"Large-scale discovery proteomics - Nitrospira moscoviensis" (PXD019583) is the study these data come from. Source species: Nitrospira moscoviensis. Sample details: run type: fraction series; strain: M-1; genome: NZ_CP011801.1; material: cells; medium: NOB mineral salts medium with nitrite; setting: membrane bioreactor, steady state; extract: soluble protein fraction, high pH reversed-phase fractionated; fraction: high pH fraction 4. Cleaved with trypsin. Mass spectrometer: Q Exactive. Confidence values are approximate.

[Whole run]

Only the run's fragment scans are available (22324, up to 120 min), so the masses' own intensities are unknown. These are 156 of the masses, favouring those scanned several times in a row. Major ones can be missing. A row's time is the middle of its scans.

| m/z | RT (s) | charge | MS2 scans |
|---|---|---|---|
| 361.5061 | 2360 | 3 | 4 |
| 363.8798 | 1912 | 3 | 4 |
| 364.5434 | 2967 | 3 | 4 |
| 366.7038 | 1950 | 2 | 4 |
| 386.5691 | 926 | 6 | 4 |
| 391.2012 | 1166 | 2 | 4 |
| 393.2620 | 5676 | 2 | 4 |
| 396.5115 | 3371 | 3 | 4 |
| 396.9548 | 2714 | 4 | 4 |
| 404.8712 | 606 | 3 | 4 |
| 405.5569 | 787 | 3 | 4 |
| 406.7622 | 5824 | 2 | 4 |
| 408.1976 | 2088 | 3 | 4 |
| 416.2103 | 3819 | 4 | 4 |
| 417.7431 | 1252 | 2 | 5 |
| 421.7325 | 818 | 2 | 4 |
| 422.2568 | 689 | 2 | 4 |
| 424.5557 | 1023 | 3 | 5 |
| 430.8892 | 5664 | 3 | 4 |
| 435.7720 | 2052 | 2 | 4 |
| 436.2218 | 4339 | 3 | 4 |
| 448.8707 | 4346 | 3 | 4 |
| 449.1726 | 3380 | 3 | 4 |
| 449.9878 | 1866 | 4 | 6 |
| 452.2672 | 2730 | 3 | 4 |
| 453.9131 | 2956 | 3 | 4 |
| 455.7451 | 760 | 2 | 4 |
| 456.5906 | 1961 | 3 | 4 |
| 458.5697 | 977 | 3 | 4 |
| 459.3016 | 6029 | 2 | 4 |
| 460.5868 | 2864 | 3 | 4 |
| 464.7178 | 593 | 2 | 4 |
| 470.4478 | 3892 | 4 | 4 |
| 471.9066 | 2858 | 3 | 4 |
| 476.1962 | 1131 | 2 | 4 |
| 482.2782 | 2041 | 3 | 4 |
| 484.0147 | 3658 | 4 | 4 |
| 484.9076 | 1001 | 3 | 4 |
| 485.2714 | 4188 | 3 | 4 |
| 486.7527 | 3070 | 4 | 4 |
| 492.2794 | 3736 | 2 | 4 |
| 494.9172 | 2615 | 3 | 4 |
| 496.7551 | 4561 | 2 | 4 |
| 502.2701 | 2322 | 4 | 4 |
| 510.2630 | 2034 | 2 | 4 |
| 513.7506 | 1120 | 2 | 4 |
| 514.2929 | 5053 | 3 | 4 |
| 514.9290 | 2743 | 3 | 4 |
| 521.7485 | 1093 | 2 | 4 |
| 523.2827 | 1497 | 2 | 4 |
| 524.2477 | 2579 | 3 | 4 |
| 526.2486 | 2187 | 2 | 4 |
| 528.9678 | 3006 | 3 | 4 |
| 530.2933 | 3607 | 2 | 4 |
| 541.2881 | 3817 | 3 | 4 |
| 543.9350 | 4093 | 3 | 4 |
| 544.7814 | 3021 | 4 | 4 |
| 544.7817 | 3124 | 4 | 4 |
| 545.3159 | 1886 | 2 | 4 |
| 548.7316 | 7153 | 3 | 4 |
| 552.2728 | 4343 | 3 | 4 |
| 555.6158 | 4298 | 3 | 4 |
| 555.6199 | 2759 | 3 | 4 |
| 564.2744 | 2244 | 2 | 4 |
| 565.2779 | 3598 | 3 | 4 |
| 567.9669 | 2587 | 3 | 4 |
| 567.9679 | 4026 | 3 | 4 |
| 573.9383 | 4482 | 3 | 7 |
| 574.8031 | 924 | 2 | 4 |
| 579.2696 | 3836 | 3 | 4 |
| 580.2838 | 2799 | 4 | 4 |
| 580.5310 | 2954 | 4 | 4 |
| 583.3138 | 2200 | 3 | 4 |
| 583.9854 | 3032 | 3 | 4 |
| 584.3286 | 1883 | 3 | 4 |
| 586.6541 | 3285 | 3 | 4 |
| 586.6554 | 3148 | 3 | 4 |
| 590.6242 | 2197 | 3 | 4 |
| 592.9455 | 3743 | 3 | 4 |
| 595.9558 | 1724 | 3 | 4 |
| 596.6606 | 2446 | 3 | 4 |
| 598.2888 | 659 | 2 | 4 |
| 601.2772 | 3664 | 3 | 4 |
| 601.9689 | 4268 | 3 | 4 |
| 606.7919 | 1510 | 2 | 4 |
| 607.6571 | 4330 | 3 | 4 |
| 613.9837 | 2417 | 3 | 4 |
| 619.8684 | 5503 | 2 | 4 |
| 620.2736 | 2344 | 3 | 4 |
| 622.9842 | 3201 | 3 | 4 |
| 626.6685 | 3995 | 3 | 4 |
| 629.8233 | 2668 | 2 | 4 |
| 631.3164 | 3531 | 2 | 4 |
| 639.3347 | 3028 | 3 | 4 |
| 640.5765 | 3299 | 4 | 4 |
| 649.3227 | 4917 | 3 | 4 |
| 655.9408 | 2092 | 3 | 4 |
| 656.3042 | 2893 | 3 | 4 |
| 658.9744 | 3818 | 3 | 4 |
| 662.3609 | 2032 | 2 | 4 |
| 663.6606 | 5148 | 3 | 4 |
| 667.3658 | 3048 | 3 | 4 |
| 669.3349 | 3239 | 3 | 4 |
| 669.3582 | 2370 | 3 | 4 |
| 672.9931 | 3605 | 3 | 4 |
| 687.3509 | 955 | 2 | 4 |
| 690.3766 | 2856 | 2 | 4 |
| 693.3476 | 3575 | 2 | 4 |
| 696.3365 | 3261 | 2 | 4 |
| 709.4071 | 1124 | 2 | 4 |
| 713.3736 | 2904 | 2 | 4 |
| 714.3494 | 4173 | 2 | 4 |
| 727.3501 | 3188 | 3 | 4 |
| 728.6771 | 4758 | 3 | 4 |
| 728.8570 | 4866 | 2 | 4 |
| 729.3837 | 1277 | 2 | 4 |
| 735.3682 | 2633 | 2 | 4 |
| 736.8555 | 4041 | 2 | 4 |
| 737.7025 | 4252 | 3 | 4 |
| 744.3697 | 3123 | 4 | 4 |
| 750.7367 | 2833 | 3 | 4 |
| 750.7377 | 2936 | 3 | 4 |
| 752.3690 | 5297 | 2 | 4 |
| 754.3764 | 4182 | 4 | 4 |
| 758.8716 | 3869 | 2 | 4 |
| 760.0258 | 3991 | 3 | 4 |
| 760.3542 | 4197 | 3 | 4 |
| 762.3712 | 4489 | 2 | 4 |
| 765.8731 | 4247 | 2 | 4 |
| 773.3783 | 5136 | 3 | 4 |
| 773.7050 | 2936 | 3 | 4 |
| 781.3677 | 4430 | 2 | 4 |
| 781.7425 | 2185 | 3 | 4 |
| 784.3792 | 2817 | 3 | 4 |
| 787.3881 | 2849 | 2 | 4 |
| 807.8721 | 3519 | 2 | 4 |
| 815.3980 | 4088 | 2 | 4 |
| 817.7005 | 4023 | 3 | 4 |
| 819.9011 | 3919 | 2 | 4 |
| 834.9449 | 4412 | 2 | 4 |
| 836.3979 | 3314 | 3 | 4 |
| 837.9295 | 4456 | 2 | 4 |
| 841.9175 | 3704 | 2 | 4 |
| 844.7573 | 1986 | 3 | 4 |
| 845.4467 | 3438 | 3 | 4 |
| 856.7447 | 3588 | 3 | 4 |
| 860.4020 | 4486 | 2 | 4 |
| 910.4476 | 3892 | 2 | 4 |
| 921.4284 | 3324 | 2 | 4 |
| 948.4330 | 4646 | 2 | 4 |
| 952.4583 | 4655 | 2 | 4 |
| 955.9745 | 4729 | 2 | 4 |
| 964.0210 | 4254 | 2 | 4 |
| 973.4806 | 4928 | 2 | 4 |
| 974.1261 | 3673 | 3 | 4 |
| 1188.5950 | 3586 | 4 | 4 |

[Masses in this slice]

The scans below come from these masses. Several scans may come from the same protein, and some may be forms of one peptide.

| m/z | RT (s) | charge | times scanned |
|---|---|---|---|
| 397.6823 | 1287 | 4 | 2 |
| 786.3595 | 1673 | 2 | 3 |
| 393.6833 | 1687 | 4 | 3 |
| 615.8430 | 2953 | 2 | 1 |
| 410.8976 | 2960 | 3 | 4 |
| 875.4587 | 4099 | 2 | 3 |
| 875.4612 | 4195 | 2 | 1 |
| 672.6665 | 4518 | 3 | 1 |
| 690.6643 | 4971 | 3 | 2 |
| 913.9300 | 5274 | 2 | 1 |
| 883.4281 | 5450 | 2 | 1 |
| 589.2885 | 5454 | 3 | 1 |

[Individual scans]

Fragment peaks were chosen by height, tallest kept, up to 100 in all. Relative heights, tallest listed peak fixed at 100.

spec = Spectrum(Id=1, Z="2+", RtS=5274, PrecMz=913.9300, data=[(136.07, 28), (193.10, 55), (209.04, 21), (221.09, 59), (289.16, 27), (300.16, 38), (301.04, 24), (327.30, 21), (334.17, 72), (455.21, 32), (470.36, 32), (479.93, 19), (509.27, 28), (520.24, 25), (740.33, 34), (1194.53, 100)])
What it could be:
#1 GYIADIPDLEAC[Carbamidomethyl]SAFGK | 90%
Source protein: HicB-like antitoxin of toxin-antitoxin system domain-containing protein (NITMOv2_3925, A0A0K2GH75)
Annotation:
136.07: immonium Y
193.10: a2
221.09: b2
300.16: internal IAD
334.17: b3
455.21: internal PDLE
509.27: y5
520.24: b5
740.33: y7
1194.53: y11

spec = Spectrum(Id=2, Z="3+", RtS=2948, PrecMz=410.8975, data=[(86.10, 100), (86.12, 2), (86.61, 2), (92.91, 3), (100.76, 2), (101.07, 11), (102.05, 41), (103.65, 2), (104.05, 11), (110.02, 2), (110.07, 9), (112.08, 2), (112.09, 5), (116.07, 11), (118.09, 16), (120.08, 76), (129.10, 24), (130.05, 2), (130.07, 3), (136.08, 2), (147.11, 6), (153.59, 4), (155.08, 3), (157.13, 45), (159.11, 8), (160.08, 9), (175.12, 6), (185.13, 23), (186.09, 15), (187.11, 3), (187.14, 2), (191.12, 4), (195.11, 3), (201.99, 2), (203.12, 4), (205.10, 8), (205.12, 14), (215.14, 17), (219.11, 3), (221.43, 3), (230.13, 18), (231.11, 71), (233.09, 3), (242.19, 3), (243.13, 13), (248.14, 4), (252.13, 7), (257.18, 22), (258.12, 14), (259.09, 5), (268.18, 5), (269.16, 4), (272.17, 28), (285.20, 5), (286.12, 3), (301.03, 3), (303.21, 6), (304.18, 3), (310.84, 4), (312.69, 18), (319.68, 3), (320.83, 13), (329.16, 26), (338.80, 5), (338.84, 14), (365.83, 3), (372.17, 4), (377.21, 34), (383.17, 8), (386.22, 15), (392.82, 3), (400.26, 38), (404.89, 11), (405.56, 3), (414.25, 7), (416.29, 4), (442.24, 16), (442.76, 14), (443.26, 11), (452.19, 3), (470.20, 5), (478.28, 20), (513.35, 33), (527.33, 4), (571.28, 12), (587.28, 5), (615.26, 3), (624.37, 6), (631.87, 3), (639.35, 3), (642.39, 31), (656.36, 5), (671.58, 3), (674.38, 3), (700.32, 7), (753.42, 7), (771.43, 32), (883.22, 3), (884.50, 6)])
What it could be:
#1 QFALEELKRP | 99%
Source protein: Uncharacterized protein (NITMOv2_3355, A0A0K2GGJ7)
Annotation:
86.10: immonium L/I
101.07: a1
102.05: immonium E
112.09: immonium R-NH3
116.07: y1
120.08: immonium F
157.13: internal AL-CO
185.13: internal AL
191.12: internal FA-CO
215.14: internal LE-CO
219.11: internal FA
242.19: internal LK
243.13: internal LE
248.14: a2
257.18: y4^2
258.12: b2-H2O
259.09: internal EE
272.17: y2
285.20: internal KR
312.69: y5-H2O^2
329.16: b3-H2O
372.17: internal LEE
377.21: y6-H2O^2
386.22: y6^2
400.26: y3
404.89: parent-H2O^3
442.24: b4-H2O
442.76: y7^2
478.28: y8^2
513.35: y4
527.33: internal ELKR
571.28: b5-H2O
624.37: y5-H2O
642.39: y5
700.32: b6-H2O
753.42: y6-H2O
771.43: y6

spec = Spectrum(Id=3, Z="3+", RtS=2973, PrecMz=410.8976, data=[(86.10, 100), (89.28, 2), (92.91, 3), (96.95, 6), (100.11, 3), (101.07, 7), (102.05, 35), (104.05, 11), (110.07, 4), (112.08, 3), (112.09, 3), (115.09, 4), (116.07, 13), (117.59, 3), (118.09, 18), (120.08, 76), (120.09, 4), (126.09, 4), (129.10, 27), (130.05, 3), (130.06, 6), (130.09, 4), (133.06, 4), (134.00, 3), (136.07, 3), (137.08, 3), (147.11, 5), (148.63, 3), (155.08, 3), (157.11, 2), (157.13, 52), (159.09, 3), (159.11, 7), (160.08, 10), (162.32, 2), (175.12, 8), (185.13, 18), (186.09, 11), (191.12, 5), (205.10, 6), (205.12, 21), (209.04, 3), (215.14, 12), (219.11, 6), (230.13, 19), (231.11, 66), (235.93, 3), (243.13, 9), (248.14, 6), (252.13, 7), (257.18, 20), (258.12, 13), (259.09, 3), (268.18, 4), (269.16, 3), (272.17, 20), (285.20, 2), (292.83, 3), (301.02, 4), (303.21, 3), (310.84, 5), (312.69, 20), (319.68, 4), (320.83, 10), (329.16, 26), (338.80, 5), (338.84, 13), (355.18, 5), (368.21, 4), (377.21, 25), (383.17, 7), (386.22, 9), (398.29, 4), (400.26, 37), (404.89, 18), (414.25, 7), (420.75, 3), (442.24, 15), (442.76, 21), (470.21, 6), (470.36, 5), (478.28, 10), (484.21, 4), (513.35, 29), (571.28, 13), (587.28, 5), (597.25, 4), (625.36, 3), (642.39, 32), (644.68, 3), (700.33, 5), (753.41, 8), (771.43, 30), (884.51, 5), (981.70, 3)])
Same precursor as scan 2 and at about the same time. Shared peaks include scan 2's y3, y4, y4^2, y5, y6, y6^2, y7^2 and y8^2.
What it could be:
#1 QFALEELKRP | 99%
Source protein: Uncharacterized protein (NITMOv2_3355, A0A0K2GGJ7)
Annotation:
86.10: immonium L/I
101.07: a1
102.05: immonium E
112.09: immonium R-NH3
116.07: y1
120.08: immonium F
157.13: internal AL-CO
185.13: internal AL
191.12: internal FA-CO
215.14: internal LE-CO
219.11: internal FA
243.13: internal LE
248.14: a2
257.18: y4^2
258.12: b2-H2O
272.17: y2
285.20: internal KR
312.69: y5-H2O^2
329.16: b3-H2O
368.21: y9^3
377.21: y6-H2O^2
386.22: y6^2
398.29: internal LKR
400.26: y3
404.89: parent-H2O^3
442.24: b4-H2O
442.76: y7^2
478.28: y8^2
513.35: y4
571.28: b5-H2O
625.36: y5-NH3
642.39: y5
700.33: b6-H2O
753.41: y6-H2O
771.43: y6
884.51: y7

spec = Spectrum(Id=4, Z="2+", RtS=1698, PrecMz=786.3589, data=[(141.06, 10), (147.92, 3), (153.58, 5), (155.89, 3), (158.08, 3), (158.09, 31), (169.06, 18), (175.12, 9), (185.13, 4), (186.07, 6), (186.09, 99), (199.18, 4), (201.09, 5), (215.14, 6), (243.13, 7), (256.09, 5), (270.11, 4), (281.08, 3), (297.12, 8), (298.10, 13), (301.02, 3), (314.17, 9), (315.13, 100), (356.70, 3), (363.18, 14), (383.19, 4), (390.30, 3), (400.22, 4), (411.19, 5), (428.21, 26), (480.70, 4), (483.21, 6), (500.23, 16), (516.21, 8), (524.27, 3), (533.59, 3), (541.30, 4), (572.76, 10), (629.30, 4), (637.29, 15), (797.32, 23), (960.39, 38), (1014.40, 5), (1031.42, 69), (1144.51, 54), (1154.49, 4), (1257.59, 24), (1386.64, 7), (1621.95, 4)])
What it could be:
#1 NAEIIAYC[Carbamidomethyl]HHGMR | 99%
Source protein: Putative Thiosulfate sulfurtransferase GlpE (NITMOv2_4164, A0A0K2GI61)
Annotation:
158.09: a2
169.06: b2-NH3
175.12: y1
185.13: internal IA
186.09: b2
201.09: internal AE
215.14: internal EI-CO
243.13: internal EI
297.12: b3-H2O
298.10: b3-NH3
314.17: internal AEI
315.13: b3
363.18: y3
400.22: a4
411.19: b4-NH3
428.21: b4
480.70: y7^2
483.21: y4-NH3
500.23: y4
516.21: y8^2
524.27: b5-NH3
541.30: b5
572.76: y9^2
629.30: y10^2
637.29: y5
797.32: y6
960.39: y7
1014.40: y8-NH3
1031.42: y8
1144.51: y9
1257.59: y10
1386.64: y11

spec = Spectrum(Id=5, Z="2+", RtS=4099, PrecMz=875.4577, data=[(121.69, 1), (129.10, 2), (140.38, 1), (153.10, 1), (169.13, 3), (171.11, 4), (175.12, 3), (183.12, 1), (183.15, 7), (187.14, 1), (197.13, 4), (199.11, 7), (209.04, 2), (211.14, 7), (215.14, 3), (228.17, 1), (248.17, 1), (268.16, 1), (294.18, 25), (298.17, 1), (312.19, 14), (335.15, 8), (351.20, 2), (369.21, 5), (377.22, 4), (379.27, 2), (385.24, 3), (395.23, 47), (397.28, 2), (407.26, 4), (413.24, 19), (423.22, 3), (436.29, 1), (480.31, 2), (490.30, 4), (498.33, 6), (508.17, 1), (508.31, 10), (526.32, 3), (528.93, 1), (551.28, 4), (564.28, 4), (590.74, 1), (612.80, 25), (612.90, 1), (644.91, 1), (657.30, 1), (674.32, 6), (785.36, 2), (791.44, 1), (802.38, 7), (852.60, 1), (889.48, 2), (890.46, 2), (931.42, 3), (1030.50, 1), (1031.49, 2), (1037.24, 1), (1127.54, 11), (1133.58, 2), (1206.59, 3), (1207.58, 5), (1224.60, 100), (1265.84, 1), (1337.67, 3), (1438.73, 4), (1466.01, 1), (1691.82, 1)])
What it could be:
#1 TPLTIPPVEQPLEC[Carbamidomethyl]R | 99%
Source protein: Uncharacterized protein (NITMOv2_2406, A0A0K2GCY4)
Annotation:
169.13: internal PV-CO
171.11: a2
175.12: y1
183.15: internal PL-CO
187.14: internal LT-CO
197.13: internal PV
199.11: b2
211.14: internal PL
215.14: internal LT
294.18: b3-H2O
312.19: b3
335.15: y2
385.24: a4
395.23: b4-H2O
407.26: internal IPPV
413.24: b4
423.22: internal PPVE
498.33: a5
508.31: b5-H2O
526.32: b5
551.28: internal PPVEQ
564.28: y9^2
612.80: y10^2
657.30: y5-NH3
674.32: y5
785.36: y6-NH3
802.38: y6
931.42: y7
1030.50: y8
1031.49: y8 isotope
1127.54: y9
1206.59: y10-H2O
1207.58: y10-NH3
1224.60: y10
1337.67: y11
1438.73: y12

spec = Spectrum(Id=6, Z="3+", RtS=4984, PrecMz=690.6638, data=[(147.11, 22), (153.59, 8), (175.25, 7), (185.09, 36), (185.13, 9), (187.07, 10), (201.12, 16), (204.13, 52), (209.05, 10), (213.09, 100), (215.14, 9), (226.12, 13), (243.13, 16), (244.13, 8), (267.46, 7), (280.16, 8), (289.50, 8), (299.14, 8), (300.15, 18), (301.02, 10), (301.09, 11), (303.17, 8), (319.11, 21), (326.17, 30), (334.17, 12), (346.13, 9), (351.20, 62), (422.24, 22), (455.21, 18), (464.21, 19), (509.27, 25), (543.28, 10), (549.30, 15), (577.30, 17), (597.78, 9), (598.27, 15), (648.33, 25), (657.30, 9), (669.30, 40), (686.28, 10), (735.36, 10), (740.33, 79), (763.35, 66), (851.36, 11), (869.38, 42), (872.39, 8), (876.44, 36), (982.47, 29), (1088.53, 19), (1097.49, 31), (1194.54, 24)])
Against scan 1, the neutral mass is about 243.12 Da heavier. The peaks in common include that scan's y5, y7 and y11. Moved by the same mass: that scan's b2 to 464.21 (b4 here), b3 to 577.30 (b5 here), b5 to 763.35 (b7 here).
What it could be:
#1 DKGYIADIPDLEAC[Carbamidomethyl]SAFGK | 99%
Source protein: HicB-like antitoxin of toxin-antitoxin system domain-containing protein (NITMOv2_3925, A0A0K2GH75)
Annotation:
147.11: y1
185.09: internal PD-CO
185.13: internal IA
187.07: internal AD
204.13: y2
213.09: internal PD
215.14: internal LE-CO
226.12: b2-H2O
243.13: internal LE
244.13: b2
300.15: internal IAD
301.09: internal AC[Carbamidomethyl]S-H2O
319.11: internal AC[Carbamidomethyl]S
326.17: internal DIP
334.17: y3-NH3
351.20: y3
422.24: y4
455.21: internal PDLE
464.21: b4
509.27: y5
549.30: a5
577.30: b5
597.78: y11^2
648.33: b6
669.30: y6
735.36: a7
740.33: y7
763.35: b7
851.36: y8-H2O
869.38: y8
876.44: b8
982.47: y9
1088.53: b10
1097.49: y10
1194.54: y11

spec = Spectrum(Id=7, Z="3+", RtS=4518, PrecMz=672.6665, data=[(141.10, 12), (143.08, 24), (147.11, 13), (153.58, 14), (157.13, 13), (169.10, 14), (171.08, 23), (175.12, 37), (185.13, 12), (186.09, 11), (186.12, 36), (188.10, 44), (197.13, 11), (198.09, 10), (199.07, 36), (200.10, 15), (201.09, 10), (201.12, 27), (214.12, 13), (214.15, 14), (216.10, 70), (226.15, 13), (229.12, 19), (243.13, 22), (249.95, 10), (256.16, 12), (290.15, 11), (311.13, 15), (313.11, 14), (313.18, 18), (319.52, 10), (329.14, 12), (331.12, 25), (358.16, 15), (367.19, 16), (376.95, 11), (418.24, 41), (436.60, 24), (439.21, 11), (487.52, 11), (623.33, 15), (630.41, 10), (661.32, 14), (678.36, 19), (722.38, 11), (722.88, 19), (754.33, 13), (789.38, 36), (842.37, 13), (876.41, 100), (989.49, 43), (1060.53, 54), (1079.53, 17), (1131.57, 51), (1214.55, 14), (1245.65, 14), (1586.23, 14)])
What it could be:
#1 NTDLEAQLAALSGAAGDKDR | 99%
Source protein: Putative Outer membrane protein, OmpA/MotB family (NITMOv2_0198, A0A0K2G6R5)
Annotation:
143.08: internal AA
157.13: internal LA-CO
175.12: y1
185.13: internal LA
188.10: a2
198.09: b2-H2O
199.07: b2-NH3
200.10: internal AQ
201.09: internal EA
201.12: internal LS
216.10: b2
229.12: internal DL
243.13: internal LE
256.16: internal LAA
290.15: y2
311.13: internal EAQ-H2O
313.11: b3-H2O
313.18: internal AQL
329.14: internal EAQ
331.12: b3
358.16: internal DLE
418.24: y3
661.32: y6
722.38: y15^2
722.88: y15^2 isotope
754.33: b7-H2O
789.38: y8
876.41: y9
989.49: y10
1060.53: y11
1131.57: y12

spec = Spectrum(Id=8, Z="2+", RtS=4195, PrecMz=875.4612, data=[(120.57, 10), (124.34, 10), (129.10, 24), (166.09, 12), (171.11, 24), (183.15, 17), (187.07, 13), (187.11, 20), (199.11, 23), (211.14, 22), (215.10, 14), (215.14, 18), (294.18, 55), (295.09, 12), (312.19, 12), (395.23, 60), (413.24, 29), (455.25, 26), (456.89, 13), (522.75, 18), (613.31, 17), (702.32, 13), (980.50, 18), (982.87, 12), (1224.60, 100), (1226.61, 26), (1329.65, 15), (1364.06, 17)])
Same precursor as scan 5, but 2 min later. Shared peaks include scan 5's b2, b3, b4 and y10.
What it could be:
#1 TPLTIPPVEQPLEC[Carbamidomethyl]R | 90%
Source protein: Uncharacterized protein (NITMOv2_2406, A0A0K2GCY4)
Annotation:
171.11: a2
183.15: internal PL-CO
199.11: b2
211.14: internal PL
215.14: internal LT
294.18: b3-H2O
312.19: b3
395.23: b4-H2O
413.24: b4
1224.60: y10

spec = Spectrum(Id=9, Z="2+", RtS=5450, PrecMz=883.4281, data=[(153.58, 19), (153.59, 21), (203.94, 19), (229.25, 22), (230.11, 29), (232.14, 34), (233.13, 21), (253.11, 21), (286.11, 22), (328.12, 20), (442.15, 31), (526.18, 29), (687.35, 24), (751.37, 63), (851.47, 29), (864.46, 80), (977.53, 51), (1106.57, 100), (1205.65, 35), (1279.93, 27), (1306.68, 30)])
What it could be:
#1 QESDTVEILSGVFEGR | 90%
Source protein: Chorismate synthase (aroC, A0A0K2GA01)
Annotation:
230.11: a2
232.14: y2
442.15: b4-H2O
751.37: y7
864.46: y8
977.53: y9
1106.57: y10
1205.65: y11
1306.68: y12

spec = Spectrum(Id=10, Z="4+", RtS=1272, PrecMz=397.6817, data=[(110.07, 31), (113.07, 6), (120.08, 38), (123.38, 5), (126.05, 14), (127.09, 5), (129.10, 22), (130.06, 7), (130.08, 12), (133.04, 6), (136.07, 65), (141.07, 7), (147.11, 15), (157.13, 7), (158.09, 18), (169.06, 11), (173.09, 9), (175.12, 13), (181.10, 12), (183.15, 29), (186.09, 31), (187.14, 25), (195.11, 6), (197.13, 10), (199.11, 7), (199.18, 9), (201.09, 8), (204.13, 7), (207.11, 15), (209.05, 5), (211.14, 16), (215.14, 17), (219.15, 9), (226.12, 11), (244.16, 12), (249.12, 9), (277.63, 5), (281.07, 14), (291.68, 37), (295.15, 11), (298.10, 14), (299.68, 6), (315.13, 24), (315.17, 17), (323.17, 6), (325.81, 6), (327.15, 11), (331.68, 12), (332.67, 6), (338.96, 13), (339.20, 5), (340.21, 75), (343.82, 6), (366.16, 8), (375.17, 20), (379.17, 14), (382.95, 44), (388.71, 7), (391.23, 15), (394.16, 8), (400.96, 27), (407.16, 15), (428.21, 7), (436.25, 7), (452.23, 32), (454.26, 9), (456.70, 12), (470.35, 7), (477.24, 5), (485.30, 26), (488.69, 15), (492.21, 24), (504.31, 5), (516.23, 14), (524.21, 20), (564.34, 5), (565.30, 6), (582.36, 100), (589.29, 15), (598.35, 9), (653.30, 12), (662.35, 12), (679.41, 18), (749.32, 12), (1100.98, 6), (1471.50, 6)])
Relative to scan 4, the neutral mass is about 15.99 Da heavier. The peaks in common include scan 4's b2, b3, b4 and y1. Moved by the same mass, divided by the ion's charge: that scan's y3 to 379.17, y4 to 516.23, y7^2 to 488.69, y8^2 to 524.21.
What it could be:
#1 NAEIIAYC[Carbamidomethyl]HHGM[Oxidation]R | 99%
Source protein: Putative Thiosulfate sulfurtransferase GlpE (NITMOv2_4164, A0A0K2GI61)
Annotation:
110.07: immonium H
133.04: immonium C(cam)
136.07: immonium Y
158.09: a2
169.06: b2-NH3
175.12: y1
186.09: b2
295.15: y5-CH4SO^2
315.13: b3
315.17: y3-CH4SO
327.15: y5^2
375.17: y6-CH4SO^2
379.17: y3
407.16: y6^2
428.21: b4
452.23: y4-CH4SO
456.70: y7-CH4SO^2
488.69: y7^2
492.21: y8-CH4SO^2
516.23: y4
524.21: y8^2
589.29: y5-CH4SO
749.32: y6-CH4SO

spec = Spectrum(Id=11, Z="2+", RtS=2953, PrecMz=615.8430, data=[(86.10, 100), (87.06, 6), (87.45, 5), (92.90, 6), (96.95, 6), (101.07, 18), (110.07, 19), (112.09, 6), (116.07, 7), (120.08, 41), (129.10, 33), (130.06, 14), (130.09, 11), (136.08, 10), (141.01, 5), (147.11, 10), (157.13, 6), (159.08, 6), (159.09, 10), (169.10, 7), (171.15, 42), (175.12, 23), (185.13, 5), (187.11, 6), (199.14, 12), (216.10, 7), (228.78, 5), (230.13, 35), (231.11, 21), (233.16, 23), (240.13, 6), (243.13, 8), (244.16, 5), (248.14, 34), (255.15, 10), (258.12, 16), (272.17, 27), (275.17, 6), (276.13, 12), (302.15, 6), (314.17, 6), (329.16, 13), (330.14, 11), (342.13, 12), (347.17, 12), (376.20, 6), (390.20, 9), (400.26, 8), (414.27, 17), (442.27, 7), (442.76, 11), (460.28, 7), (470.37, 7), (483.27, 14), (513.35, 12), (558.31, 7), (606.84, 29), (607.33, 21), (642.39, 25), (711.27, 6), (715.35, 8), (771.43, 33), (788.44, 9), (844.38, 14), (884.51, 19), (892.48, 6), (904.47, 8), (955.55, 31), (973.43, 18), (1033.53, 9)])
Same neutral mass as scan 3, at another charge and at about the same time. Recurring here: scan 3's y1, y2, y3, y4, y5, y6, y7 and y7^2.
What it could be:
#1 QFALEELKRP | 99%
Source protein: Uncharacterized protein (NITMOv2_3355, A0A0K2GGJ7)
Annotation:
86.10: immonium L/I
101.07: a1
112.09: immonium R-NH3
116.07: y1
120.08: immonium F
157.13: internal AL-CO
185.13: internal AL
243.13: internal LE
248.14: a2
255.15: y2-NH3
258.12: b2-H2O
272.17: y2
276.13: b2
329.16: b3-H2O
330.14: b3-NH3
347.17: b3
400.26: y3
442.76: y7^2
513.35: y4
558.31: b9^2
606.84: parent-H2O^2
607.33: parent-NH3^2
642.39: y5
771.43: y6
884.51: y7
955.55: y8

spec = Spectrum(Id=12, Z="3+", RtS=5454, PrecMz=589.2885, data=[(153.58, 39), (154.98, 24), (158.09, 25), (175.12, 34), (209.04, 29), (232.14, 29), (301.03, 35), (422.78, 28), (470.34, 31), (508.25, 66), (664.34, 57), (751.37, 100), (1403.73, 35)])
What it could be:
#1 QESDTVEILSGVFEGR | 90%
Source protein: Chorismate synthase (aroC, A0A0K2GA01)
Annotation:
158.09: y1-NH3
175.12: y1
232.14: y2
508.25: y4
664.34: y6
751.37: y7
1403.73: y13-H2O

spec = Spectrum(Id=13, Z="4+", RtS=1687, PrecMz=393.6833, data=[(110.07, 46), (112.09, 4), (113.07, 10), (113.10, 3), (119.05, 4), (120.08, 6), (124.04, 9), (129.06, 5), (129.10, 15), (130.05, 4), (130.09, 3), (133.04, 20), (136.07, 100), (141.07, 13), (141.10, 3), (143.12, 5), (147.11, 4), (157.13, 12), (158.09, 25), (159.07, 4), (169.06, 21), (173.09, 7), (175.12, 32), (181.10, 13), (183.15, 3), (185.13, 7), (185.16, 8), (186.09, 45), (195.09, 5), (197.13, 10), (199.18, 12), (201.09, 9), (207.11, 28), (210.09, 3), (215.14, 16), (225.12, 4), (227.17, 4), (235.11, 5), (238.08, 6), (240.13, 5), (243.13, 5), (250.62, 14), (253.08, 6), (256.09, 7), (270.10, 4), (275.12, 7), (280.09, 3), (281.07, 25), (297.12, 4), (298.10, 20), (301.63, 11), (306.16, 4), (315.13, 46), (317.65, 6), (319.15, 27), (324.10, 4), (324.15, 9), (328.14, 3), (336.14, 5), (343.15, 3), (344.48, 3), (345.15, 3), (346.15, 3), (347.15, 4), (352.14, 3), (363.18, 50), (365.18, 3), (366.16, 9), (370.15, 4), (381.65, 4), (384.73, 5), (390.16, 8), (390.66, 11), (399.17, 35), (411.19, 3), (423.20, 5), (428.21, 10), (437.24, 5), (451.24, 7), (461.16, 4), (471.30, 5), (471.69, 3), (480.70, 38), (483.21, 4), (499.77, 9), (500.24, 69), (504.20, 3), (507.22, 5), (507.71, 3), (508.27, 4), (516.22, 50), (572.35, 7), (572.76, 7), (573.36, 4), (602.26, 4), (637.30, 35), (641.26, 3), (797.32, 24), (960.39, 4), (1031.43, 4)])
The same neutral mass as scan 4, at another charge and at about the same time. The peaks in common include scan 4's y4, y5, y6, y7, y7^2, y8, y8^2 and y9^2.
What it could be:
#1 NAEIIAYC[Carbamidomethyl]HHGMR | 99%
Source protein: Putative Thiosulfate sulfurtransferase GlpE (NITMOv2_4164, A0A0K2GI61)
Annotation:
110.07: immonium H
112.09: immonium R-NH3
133.04: immonium C(cam)
136.07: immonium Y
157.13: internal IA-CO
158.09: a2
169.06: b2-NH3
173.09: internal AE-CO
175.12: y1
185.13: internal IA
186.09: b2
195.09: internal HG
199.18: internal II-CO
201.09: internal AE
207.11: internal AY-CO
215.14: internal EI-CO
225.12: internal EI-H2O
227.17: internal II
235.11: internal AY
243.13: internal EI
250.62: y4^2
270.10: internal C[Carbamidomethyl]H-CO
275.12: internal HH
297.12: b3-H2O
298.10: internal C[Carbamidomethyl]H
306.16: y2
315.13: b3
319.15: y5^2
324.10: internal YC[Carbamidomethyl]
344.48: y8^3
346.15: y3-NH3
363.18: y3
390.66: y6-NH3^2
399.17: y6^2
411.19: b4-NH3
428.21: b4
461.16: internal YC[Carbamidomethyl]H
480.70: y7^2
483.21: y4-NH3
500.24: y4
516.22: y8^2
572.76: y9^2
637.30: y5
797.32: y6
960.39: y7
1031.43: y8

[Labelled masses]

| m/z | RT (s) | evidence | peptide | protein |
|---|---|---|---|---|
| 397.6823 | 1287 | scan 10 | NAEIIAYC[Carbamidomethyl]HHGM[Oxidation]R | Putative Thiosulfate sulfurtransferase GlpE (A0A0K2GI61) |
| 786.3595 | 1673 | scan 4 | NAEIIAYC[Carbamidomethyl]HHGMR | Putative Thiosulfate sulfurtransferase GlpE (A0A0K2GI61) |
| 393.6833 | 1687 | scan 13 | NAEIIAYC[Carbamidomethyl]HHGMR | Putative Thiosulfate sulfurtransferase GlpE (A0A0K2GI61) |
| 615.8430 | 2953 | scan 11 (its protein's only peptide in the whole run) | QFALEELKRP | Uncharacterized protein (A0A0K2GGJ7) (rests on one peptide) |
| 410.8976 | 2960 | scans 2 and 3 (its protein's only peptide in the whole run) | QFALEELKRP | Uncharacterized protein (A0A0K2GGJ7) (rests on one peptide) |
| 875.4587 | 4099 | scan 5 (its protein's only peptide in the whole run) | TPLTIPPVEQPLEC[Carbamidomethyl]R | Uncharacterized protein (A0A0K2GCY4) (rests on one peptide) |
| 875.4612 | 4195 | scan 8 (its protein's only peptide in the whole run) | TPLTIPPVEQPLEC[Carbamidomethyl]R | Uncharacterized protein (A0A0K2GCY4) (rests on one peptide) |
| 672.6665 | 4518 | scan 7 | NTDLEAQLAALSGAAGDKDR | Putative Outer membrane protein, OmpA/MotB family (A0A0K2G6R5) |
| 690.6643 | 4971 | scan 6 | DKGYIADIPDLEAC[Carbamidomethyl]SAFGK | HicB-like antitoxin of toxin-antitoxin system domain-containing protein (A0A0K2GH75) |
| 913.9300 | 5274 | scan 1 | GYIADIPDLEAC[Carbamidomethyl]SAFGK | HicB-like antitoxin of toxin-antitoxin system domain-containing protein (A0A0K2GH75) |
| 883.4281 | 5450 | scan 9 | QESDTVEILSGVFEGR | aroC |
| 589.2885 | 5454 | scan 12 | QESDTVEILSGVFEGR | aroC |

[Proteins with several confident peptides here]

- Scans 1 and 6: 2 peptides of HicB-like antitoxin of toxin-antitoxin system domain-containing protein (NITMOv2_3925, A0A0K2GH75). These scans cover residues 14-32 of its 73 residues.